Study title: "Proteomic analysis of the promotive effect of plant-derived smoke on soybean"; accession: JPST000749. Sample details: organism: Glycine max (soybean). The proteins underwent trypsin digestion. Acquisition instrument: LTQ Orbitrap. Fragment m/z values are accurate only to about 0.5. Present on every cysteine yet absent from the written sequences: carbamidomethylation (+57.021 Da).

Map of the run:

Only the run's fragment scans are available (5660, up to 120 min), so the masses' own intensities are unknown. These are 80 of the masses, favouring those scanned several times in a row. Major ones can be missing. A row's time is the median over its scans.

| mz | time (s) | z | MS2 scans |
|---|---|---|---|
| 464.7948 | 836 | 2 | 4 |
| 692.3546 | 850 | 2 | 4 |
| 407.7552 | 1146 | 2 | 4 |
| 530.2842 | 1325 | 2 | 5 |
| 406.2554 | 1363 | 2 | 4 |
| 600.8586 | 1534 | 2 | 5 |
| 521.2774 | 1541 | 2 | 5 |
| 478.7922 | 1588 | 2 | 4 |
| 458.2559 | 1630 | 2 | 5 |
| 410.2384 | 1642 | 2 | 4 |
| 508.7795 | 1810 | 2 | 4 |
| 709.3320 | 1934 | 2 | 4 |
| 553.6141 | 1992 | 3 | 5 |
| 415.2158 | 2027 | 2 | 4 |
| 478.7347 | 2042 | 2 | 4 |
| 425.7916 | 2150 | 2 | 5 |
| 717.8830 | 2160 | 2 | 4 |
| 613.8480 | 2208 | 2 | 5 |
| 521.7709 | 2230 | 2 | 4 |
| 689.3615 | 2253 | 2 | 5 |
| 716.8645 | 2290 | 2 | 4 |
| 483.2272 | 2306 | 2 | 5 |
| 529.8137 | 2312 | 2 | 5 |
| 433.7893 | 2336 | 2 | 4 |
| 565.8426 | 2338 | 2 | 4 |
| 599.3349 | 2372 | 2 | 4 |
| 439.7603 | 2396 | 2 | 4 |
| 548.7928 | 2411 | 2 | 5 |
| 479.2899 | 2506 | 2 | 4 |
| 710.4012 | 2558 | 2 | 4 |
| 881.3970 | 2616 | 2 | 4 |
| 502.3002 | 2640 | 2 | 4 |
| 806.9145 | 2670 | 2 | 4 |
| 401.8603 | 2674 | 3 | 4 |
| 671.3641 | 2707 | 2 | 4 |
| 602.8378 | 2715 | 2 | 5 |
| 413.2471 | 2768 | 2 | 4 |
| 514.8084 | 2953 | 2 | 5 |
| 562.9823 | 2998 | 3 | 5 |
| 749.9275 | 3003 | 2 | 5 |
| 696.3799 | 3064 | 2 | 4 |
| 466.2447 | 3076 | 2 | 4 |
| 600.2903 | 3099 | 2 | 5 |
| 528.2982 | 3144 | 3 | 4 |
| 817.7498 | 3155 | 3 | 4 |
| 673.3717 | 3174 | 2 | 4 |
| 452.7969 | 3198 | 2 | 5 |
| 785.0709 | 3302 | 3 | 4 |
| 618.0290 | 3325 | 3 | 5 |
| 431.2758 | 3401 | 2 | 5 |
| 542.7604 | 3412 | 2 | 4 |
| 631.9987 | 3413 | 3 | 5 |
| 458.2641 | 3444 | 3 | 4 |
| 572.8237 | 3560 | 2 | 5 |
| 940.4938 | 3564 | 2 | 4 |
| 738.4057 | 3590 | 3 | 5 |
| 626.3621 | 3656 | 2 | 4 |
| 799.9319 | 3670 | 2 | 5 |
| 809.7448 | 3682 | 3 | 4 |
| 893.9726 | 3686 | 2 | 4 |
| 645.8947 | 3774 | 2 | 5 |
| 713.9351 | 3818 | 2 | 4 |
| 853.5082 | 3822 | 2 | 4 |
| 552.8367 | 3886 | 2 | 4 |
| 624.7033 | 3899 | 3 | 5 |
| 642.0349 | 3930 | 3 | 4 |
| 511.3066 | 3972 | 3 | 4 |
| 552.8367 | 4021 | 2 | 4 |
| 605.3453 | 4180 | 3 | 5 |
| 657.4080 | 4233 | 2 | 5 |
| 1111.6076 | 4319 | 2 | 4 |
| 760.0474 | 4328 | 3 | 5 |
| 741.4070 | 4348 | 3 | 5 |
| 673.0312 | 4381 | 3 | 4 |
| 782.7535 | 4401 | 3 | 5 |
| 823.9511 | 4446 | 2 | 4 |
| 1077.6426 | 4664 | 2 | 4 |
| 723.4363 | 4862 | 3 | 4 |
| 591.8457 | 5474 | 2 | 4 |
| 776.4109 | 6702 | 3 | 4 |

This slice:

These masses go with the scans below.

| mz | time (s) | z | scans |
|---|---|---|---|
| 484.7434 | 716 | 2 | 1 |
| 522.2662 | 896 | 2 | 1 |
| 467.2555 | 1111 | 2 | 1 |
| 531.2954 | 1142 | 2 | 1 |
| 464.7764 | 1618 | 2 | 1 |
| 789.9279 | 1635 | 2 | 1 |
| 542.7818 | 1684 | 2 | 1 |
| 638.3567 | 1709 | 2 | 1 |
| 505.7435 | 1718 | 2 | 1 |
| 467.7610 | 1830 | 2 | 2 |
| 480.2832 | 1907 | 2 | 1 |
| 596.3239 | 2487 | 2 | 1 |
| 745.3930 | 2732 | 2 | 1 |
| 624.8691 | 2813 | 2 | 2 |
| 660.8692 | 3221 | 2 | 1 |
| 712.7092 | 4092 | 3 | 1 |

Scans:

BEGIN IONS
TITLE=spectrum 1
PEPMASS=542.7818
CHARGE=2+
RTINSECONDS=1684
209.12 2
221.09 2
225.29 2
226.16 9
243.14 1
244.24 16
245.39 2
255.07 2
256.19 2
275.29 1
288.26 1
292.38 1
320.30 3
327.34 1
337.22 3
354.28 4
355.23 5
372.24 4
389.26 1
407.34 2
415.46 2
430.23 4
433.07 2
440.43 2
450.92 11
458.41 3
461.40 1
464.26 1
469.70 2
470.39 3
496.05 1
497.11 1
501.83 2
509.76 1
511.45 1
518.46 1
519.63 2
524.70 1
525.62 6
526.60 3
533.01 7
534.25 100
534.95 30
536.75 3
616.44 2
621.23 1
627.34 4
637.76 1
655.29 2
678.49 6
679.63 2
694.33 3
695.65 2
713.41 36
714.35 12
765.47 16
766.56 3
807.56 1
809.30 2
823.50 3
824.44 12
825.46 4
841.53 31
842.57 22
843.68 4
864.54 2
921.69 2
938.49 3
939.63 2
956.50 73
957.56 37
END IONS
Peptide call: KNEPWWPK
Probability correct: 99%
What each peak is:
mz,ion
226.16,b2-17 or y2-18
244.24,y2
354.28,b3-18
355.23,b3-17
372.24,b3
430.23,y3
534.25,precursor-18^2
616.44,y4
627.34,a5
713.41,y5
714.35,y5+i
823.50,b6-18
824.44,b6-17 or y6-18
841.53,b6
956.50,y7
957.56,y7+i

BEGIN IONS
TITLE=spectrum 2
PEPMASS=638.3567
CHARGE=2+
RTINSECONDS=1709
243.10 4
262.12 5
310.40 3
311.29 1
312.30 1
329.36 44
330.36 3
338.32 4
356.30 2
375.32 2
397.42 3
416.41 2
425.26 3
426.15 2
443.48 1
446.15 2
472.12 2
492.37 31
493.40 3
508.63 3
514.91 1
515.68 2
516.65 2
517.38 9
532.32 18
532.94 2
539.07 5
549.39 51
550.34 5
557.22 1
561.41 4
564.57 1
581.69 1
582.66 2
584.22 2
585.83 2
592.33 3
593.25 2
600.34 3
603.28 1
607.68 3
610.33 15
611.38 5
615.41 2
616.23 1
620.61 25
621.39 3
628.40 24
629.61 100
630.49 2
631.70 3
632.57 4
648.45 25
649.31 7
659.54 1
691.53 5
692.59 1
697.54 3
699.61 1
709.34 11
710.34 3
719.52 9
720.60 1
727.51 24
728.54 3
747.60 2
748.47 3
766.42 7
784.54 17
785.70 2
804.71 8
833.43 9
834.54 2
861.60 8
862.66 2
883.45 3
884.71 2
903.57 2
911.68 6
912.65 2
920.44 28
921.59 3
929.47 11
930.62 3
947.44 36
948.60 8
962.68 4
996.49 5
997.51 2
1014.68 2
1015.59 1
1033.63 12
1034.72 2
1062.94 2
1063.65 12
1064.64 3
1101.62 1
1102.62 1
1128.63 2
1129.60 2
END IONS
Peptide call: LVTTGGVVGYPGR
Probability correct: 99%
What each peak is:
mz,ion
329.36,y3
397.42,b4-18
492.37,y4
493.40,y4+i
532.32,y5-17 or y11^2
549.39,y5
550.34,y5+i
628.40,b7
629.61,precursor-18^2
648.45,y6
649.31,y6+i
727.51,b8
728.54,b8+i
747.60,y7
784.54,b9
785.70,b9+i
804.71,y8
861.60,y9
862.66,y9+i
947.44,b10
948.60,b10+i
962.68,y10
1063.65,y11
1064.64,y11+i

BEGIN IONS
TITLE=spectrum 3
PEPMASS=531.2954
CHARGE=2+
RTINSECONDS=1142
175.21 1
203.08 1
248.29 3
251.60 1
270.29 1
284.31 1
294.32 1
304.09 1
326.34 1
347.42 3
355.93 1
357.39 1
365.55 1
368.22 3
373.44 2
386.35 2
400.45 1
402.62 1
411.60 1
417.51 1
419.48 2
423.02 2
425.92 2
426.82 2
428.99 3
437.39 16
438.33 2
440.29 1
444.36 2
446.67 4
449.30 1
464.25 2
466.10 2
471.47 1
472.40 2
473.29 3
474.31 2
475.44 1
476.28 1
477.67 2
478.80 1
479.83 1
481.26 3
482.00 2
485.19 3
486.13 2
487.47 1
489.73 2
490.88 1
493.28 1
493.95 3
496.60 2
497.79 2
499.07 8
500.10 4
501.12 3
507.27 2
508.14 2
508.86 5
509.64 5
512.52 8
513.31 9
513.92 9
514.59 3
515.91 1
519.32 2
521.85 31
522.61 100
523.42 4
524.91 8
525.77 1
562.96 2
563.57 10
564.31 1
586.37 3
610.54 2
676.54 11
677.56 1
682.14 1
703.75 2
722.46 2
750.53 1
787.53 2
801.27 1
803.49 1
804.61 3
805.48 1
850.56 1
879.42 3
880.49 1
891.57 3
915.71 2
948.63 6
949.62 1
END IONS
Peptide call: IGSQISEVTK
Probability correct: 99%
What each peak is:
mz,ion
248.29,y2
347.42,y3
368.22,b4-18
386.35,b4
437.39,y8-18^2
522.61,precursor-18^2
563.57,y5
586.37,b6
676.54,y6
677.56,y6+i
804.61,y7
805.48,y7+i
891.57,y8
915.71,b9
948.63,y9
949.62,y9+i

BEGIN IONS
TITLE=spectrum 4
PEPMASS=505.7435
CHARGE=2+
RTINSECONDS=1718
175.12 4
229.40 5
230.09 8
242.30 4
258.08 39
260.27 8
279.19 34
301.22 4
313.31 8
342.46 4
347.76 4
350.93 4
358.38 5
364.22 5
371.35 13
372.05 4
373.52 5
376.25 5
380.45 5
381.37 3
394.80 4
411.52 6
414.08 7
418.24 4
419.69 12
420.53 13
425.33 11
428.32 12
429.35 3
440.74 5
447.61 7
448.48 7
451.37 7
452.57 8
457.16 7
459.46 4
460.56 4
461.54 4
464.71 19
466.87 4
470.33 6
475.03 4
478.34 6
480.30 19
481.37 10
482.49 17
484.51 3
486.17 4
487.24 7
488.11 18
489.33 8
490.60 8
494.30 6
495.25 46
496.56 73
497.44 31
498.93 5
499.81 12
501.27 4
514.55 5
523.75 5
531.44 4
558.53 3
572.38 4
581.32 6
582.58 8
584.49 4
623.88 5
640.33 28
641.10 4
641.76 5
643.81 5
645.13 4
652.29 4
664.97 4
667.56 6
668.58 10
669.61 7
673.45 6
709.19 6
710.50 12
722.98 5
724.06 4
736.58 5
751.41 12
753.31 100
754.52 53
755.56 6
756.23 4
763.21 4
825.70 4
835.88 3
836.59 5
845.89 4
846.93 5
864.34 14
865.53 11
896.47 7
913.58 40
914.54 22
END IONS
Peptide call: PCLCGYLK
Probability correct: 50%
Not ruled out: PCLCGYIK [50%]
Leucine and isoleucine cannot be told apart here.
What each peak is, taking the likeliest candidate:
mz,ion
230.09,a2
258.08,b2
260.27,y2
371.35,b3
480.30,y4
496.56,precursor-18^2
640.33,y5
751.41,b6
753.31,y6
864.34,b7
913.58,y7
914.54,y7+i

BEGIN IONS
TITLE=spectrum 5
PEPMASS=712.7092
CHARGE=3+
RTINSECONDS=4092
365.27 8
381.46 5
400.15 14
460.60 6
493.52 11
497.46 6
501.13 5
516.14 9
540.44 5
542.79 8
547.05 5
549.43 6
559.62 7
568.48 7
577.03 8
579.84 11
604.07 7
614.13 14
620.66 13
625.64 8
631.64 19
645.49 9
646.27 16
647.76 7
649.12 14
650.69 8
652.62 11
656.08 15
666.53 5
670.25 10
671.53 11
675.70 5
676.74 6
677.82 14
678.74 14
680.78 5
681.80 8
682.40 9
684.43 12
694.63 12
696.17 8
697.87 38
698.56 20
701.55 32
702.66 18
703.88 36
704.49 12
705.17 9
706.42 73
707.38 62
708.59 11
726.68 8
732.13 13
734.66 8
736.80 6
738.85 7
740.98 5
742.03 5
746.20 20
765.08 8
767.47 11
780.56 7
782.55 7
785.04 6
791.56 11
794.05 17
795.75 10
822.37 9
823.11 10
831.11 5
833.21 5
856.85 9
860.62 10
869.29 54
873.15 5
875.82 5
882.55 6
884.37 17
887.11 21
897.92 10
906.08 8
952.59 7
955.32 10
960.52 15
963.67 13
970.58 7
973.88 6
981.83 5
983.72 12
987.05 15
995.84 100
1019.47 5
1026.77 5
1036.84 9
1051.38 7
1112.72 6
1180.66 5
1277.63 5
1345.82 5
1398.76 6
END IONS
Peptide call: GENVFVSAASGAVGQLVGQFAK
Probability correct: 90%
What each peak is:
mz,ion
365.27,y3
400.15,b4
631.64,y13^2
646.27,b6
746.20,y16^2
794.05,b17^2
795.75,y17^2
822.37,b18^2
869.29,y18^2
995.84,b21^2
1019.47,b11

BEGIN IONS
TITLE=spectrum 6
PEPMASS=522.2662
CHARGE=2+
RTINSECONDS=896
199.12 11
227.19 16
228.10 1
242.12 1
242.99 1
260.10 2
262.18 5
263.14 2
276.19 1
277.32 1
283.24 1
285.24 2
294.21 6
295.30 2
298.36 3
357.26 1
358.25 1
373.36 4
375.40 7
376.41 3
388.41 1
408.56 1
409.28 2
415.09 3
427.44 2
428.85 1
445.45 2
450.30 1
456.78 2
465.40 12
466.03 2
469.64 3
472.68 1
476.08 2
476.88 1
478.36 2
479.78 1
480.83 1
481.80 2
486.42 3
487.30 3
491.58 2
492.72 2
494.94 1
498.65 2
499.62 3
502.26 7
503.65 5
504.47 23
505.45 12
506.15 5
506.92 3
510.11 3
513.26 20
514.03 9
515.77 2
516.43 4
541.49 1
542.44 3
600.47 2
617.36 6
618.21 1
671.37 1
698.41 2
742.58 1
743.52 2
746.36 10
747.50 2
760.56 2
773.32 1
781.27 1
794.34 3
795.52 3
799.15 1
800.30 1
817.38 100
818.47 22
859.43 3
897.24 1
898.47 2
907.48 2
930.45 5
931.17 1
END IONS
Peptide call: ILAEDEPEK
Probability correct: 99%
What each peak is:
mz,ion
199.12,a2
227.19,b2
298.36,b3
373.36,y3
427.44,b4
502.26,y4
513.26,precursor-18^2
542.44,b5
617.36,y5
618.21,y5+i
746.36,y6
747.50,y6+i
817.38,y7
818.47,y7+i
930.45,y8

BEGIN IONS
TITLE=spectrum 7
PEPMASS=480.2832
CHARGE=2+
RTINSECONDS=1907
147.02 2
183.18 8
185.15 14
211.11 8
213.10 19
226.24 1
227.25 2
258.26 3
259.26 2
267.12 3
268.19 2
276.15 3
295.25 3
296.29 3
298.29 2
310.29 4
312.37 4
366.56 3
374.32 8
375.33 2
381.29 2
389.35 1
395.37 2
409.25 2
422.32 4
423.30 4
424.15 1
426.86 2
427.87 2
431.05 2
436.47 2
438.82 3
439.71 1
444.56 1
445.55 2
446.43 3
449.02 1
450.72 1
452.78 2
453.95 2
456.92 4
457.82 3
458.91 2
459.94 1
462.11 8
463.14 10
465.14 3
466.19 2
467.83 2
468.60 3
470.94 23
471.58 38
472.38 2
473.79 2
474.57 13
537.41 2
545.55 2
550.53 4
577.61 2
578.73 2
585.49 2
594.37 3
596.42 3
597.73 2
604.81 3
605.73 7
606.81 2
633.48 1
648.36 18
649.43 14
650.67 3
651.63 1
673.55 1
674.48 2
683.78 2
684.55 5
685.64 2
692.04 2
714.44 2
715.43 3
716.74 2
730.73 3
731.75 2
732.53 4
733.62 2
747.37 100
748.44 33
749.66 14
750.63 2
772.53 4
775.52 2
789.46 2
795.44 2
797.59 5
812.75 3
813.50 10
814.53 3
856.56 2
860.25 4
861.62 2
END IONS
Peptide call: VLVCLVEK
Probability correct: 98%
What each peak is:
mz,ion
185.15,a2
213.10,b2
276.15,y2
471.58,precursor-18^2
648.36,y5
684.55,b6
685.64,b6+i
747.37,y6
748.44,y6+i
813.50,b7
814.53,b7+i

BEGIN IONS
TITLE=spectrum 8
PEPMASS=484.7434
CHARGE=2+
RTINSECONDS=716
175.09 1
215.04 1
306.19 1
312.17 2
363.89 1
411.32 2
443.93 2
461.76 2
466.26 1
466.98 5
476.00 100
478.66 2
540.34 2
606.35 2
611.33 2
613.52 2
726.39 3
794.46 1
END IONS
Peptide call: ELDAEVHR
Probability correct: 99%
What each peak is:
mz,ion
312.17,y2
476.00,precursor-18^2
726.39,y6
794.46,b7

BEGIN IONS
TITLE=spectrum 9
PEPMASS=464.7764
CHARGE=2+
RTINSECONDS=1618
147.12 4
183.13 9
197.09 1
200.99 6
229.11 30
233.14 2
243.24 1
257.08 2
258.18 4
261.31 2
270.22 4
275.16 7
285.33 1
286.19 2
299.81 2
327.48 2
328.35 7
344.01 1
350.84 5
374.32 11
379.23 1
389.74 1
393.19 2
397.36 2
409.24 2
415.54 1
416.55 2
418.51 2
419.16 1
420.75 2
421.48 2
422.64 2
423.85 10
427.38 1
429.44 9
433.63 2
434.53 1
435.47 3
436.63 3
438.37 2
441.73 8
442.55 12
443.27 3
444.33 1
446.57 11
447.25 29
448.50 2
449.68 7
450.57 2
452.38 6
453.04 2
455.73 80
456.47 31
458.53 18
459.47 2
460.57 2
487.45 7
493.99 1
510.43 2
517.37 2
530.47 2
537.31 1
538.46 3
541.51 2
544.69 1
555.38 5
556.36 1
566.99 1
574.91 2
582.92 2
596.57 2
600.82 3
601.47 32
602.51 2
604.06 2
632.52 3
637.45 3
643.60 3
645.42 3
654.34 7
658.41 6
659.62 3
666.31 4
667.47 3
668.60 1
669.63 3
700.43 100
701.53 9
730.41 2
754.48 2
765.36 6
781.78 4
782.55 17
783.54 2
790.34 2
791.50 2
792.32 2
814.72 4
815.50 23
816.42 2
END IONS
Peptide call: IDVNLVQK
Probability correct: 95%
What each peak is:
mz,ion
147.12,y1
229.11,b2
258.18,y2-17
275.16,y2
328.35,b3
374.32,y3
455.73,precursor-18^2
487.45,y4
538.46,b5-17
555.38,b5
556.36,b5+i
601.47,y5
602.51,y5+i
637.45,b6-17
654.34,b6
700.43,y6
701.53,y6+i
782.55,b7
783.54,b7+i
815.50,y7
816.42,y7+i

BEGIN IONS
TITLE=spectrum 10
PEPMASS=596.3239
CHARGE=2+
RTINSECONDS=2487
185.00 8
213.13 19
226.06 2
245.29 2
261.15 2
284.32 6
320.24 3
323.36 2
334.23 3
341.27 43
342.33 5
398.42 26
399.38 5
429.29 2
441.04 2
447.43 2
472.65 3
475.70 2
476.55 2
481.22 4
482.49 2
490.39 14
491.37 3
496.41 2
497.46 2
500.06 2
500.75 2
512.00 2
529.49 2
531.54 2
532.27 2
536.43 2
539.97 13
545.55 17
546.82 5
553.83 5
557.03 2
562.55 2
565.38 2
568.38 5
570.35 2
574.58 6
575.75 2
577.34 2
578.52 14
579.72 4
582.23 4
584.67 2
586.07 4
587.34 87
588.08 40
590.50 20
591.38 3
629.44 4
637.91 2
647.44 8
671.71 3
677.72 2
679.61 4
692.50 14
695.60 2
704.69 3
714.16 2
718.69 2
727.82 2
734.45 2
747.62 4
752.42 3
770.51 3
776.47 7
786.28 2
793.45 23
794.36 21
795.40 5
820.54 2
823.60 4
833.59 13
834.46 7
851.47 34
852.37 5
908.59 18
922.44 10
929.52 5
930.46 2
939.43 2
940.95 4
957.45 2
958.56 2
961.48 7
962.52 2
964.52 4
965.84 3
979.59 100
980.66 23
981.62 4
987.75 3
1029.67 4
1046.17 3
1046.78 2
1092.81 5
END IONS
Peptide call: VLADTFFGPPK
Probability correct: 99%
What each peak is:
mz,ion
213.13,b2
284.32,b3
323.36,y3-18
341.27,y3
398.42,y4
490.39,y9^2
545.55,y5
587.34,precursor-18^2
629.44,b6-18
647.44,b6
692.50,y6
793.45,y7
833.59,b8-18
834.46,b8-18+i
851.47,b8
852.37,b8+i
908.59,y8
961.48,y9-18
979.59,y9
980.66,y9+i
1092.81,y10

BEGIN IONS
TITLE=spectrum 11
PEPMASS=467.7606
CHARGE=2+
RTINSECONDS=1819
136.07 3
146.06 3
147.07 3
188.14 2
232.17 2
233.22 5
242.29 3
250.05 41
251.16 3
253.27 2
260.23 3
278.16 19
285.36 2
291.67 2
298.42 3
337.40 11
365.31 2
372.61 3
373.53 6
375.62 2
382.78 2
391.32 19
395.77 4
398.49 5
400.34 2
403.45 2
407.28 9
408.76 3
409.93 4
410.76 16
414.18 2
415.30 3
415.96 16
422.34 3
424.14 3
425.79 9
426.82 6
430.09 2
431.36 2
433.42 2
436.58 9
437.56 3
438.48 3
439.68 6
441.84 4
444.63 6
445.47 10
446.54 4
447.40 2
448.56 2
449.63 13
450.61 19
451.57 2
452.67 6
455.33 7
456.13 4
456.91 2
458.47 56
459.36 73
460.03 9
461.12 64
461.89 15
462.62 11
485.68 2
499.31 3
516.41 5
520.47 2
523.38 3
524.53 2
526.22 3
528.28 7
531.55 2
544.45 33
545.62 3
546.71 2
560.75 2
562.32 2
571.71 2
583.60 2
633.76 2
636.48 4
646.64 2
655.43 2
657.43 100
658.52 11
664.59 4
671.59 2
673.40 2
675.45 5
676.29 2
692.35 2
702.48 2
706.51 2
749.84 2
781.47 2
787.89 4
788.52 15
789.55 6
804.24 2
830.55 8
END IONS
Peptide call: NYLHFIK
Probability correct: 95%
What each peak is:
mz,ion
136.07,Imm-Y
250.05,a2
278.16,b2
391.32,b3
407.28,y3
410.76,y6^2
458.47,precursor-18^2
528.28,b4
544.45,y4
545.62,y4+i
657.43,y5
658.52,y5+i
675.45,b5
676.29,b5+i
788.52,b6
789.55,b6+i

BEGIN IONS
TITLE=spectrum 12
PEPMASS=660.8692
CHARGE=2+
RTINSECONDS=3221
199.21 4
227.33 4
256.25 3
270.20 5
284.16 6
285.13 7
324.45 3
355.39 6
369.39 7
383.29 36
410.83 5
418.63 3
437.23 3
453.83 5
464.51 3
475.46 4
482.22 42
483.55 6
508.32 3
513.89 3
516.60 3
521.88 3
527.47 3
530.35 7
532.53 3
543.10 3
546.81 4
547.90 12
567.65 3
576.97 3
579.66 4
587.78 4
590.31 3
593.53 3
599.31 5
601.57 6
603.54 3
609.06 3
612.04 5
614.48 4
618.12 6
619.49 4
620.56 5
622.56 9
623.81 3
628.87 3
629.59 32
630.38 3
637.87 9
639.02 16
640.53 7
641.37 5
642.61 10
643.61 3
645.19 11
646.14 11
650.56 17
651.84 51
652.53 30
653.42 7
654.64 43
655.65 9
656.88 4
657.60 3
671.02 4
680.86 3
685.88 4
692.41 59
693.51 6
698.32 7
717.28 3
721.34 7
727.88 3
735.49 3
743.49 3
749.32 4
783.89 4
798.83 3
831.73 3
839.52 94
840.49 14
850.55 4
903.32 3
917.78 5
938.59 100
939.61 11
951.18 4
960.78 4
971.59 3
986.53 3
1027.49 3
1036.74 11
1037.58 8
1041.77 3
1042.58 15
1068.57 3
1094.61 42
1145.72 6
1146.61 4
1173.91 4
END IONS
Peptide call: LIGVVFPSFGER
Probability correct: 99%
What each peak is:
mz,ion
199.21,a2
227.33,b2
256.25,a3
284.16,b3
355.39,a4
383.29,b4
482.22,b5
508.32,y4
547.90,y10^2
629.59,b6
651.84,precursor-18^2
692.41,y6
693.51,y6+i
839.52,y7
840.49,y7+i
938.59,y8
939.61,y8+i
1094.61,y10

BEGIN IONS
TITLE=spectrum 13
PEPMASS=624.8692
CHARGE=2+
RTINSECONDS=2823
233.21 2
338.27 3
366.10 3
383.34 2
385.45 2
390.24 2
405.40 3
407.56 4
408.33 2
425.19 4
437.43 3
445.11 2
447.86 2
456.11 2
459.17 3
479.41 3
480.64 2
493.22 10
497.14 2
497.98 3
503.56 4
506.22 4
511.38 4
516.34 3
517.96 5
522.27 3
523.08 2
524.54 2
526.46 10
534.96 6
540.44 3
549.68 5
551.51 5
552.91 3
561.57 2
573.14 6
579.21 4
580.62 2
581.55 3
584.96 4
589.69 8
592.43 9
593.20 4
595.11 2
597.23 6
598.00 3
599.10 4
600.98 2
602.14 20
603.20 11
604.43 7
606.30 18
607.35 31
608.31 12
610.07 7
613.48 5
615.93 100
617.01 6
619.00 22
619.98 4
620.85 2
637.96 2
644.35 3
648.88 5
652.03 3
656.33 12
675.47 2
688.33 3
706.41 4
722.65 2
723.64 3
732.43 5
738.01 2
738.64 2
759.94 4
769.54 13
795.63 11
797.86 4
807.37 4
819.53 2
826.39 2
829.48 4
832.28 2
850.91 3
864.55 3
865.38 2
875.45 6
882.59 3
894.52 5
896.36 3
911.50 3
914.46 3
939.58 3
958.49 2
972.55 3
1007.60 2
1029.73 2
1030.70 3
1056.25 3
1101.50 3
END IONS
Peptide call: QLLVGLVTSYR
Probability correct: 80%
Not ruled out: something else [20%]
What each peak is:
mz,ion
437.43,b4-17
511.38,b5
526.46,y4
607.35,b6-17 or y5-18
615.93,precursor-18^2
723.64,b7
738.64,y6
795.63,y7

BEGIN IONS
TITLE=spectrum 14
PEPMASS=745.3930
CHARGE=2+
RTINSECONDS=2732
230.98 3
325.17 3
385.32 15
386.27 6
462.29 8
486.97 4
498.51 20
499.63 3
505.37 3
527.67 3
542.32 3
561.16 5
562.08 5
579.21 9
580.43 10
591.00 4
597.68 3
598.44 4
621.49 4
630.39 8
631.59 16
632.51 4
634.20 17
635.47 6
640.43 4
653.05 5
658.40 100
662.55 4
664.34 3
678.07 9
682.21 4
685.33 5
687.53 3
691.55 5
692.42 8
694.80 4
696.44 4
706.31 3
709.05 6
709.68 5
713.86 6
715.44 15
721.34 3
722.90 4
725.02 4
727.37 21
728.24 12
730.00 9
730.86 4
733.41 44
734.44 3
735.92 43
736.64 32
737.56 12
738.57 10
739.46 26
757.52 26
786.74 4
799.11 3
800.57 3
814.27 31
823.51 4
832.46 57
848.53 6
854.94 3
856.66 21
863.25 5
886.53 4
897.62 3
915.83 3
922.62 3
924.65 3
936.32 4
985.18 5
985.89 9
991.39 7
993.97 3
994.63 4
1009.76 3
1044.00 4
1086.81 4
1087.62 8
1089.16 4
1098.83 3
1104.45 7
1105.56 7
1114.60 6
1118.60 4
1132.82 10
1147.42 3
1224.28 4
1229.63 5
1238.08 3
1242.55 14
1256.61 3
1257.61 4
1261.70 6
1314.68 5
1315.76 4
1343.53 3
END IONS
Peptide call: EVEFEVVPVDVTK
Probability correct: 99%
What each peak is:
mz,ion
462.29,y4
505.37,b4
631.59,y11^2
634.20,b5
640.43,y6-18
658.40,y6
715.44,b6-18
733.41,b6
734.44,b6+i
735.92,precursor-18^2
739.46,y7-18
757.52,y7
832.46,b7
856.66,y8
985.89,y9
1114.60,y10-18
1132.82,y10
1242.55,b11
1261.70,y11

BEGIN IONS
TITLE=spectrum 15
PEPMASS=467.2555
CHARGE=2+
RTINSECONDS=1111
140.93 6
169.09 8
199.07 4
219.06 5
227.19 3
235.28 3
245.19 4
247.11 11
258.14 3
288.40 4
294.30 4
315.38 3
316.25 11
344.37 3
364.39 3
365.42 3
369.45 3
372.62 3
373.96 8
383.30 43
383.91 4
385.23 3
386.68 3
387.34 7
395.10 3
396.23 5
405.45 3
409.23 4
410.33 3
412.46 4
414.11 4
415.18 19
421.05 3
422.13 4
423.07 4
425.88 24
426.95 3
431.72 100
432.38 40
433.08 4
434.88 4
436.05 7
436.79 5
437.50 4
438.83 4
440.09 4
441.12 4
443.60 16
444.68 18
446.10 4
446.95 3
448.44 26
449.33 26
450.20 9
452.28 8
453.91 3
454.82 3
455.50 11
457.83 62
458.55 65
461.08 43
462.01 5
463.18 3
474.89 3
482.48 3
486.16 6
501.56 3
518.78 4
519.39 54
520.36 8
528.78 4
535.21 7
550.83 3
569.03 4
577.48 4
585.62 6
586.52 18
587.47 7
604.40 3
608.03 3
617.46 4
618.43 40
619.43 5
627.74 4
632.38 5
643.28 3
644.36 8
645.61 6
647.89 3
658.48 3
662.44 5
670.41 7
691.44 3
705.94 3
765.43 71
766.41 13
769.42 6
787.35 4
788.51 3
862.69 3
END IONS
Peptide call: APFVATAEK
Probability correct: 99%
What each peak is:
mz,ion
169.09,b2
316.25,b3
383.30,y7^2
415.18,b4
431.72,y8^2
448.44,y4
458.55,precursor-18^2
519.39,y5
520.36,y5+i
618.43,y6
619.43,y6+i
658.48,b7
765.43,y7
766.41,y7+i
769.42,b8-18

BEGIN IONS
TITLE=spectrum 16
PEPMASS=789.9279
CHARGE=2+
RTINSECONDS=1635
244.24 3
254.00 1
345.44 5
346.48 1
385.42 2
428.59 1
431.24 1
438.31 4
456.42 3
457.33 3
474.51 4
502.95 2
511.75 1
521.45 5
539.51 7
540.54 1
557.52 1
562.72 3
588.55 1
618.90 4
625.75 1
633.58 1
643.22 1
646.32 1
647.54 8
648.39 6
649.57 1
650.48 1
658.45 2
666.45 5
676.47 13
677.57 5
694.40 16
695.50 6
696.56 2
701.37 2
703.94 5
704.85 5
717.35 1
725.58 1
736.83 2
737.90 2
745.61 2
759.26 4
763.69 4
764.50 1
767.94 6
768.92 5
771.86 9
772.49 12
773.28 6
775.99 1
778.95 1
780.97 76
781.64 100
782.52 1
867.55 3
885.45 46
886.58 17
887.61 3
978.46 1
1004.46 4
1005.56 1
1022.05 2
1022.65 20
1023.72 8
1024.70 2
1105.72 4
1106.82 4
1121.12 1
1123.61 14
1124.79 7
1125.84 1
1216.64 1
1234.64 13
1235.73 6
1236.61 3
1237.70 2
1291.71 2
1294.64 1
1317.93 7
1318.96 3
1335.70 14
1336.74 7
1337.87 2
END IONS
Peptide call: ATLGLTHPSNIETPK
Probability correct: 99%
What each peak is:
mz,ion
244.24,y2
438.31,b5-18
456.42,b5
618.90,y11^2
647.54,y12^2
666.45,a7
676.47,b7-18
677.57,b7-18+i
694.40,b7
695.50,b7+i
701.37,y6
703.94,y13^2
780.97,precursor-18^2
867.55,y8-18
885.45,y8
886.58,y8+i
1004.46,y9-18
1022.65,y9
1023.72,y9+i
1105.72,b11
1123.61,y10
1124.79,y10+i
1234.64,b12
1235.73,b12+i
1335.70,b13
1336.74,b13+i

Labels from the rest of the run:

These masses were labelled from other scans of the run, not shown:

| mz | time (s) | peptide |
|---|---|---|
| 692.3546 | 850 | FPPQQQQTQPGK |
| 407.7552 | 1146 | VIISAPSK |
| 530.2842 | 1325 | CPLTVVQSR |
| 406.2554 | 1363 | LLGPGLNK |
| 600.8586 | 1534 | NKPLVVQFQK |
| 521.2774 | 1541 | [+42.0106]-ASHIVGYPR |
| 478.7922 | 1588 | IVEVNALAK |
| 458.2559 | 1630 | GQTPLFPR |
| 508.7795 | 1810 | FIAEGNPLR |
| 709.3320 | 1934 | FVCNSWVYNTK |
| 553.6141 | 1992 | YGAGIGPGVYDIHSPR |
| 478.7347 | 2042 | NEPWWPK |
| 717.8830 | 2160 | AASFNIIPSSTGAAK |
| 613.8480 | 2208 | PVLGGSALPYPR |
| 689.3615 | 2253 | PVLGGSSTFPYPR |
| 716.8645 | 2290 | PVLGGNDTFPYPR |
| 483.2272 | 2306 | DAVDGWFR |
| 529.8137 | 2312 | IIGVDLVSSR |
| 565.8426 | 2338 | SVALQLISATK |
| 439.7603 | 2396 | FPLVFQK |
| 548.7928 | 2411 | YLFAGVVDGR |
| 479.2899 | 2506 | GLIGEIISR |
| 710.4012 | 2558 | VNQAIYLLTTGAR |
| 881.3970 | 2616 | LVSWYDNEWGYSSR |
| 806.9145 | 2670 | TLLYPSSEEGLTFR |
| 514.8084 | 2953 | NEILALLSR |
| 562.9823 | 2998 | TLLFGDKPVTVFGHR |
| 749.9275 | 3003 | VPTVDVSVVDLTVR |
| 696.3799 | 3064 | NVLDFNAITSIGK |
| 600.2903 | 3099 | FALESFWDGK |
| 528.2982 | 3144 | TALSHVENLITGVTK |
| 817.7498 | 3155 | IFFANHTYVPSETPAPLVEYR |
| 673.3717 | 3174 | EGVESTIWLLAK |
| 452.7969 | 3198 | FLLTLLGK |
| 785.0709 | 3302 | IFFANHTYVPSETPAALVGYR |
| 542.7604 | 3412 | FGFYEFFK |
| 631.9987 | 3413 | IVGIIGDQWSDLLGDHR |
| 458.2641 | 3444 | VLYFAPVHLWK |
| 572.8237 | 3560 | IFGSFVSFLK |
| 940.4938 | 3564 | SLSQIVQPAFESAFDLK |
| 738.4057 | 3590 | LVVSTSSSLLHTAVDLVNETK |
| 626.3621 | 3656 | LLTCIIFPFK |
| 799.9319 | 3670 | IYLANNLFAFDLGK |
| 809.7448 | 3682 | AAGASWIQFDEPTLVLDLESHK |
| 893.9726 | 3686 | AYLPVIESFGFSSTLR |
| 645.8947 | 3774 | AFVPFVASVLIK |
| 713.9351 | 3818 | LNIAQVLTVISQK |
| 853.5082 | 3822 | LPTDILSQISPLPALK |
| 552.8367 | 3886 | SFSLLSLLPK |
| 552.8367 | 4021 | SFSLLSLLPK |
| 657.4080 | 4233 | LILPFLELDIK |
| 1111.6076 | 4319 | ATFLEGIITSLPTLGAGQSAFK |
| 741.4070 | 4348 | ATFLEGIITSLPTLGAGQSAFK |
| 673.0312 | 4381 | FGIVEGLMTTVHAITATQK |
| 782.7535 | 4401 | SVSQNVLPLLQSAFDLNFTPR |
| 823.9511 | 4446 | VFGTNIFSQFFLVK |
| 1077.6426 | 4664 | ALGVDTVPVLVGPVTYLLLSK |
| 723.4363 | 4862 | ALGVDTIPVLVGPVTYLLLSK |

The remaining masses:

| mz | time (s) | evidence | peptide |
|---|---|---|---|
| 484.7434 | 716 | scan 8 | ELDAEVHR |
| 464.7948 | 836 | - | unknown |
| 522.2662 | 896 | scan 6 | ILAEDEPEK |
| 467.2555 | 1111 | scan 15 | APFVATAEK |
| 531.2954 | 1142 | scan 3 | IGSQISEVTK |
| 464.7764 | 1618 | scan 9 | IDVNLVQK |
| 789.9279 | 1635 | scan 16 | ATLGLTHPSNIETPK |
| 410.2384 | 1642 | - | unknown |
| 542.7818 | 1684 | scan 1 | KNEPWWPK |
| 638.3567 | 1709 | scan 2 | LVTTGGVVGYPGR |
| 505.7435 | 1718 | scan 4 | PCLCGYLK (I or L uncertain) |
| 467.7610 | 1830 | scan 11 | NYLHFIK |
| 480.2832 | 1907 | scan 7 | VLVCLVEK |
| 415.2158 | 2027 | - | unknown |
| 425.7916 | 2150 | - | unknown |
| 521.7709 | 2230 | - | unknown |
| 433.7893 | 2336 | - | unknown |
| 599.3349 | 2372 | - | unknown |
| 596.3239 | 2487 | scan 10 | VLADTFFGPPK |
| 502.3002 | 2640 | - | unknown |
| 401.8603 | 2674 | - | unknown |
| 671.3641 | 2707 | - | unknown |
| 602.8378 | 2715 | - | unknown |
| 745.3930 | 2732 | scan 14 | EVEFEVVPVDVTK |
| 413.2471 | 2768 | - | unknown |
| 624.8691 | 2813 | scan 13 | QLLVGLVTSYR (uncertain) |
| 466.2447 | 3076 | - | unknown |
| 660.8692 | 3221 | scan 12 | LIGVVFPSFGER |
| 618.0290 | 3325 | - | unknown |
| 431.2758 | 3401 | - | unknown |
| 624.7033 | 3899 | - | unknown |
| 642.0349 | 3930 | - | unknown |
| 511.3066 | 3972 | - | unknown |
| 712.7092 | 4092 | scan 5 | GENVFVSAASGAVGQLVGQFAK |
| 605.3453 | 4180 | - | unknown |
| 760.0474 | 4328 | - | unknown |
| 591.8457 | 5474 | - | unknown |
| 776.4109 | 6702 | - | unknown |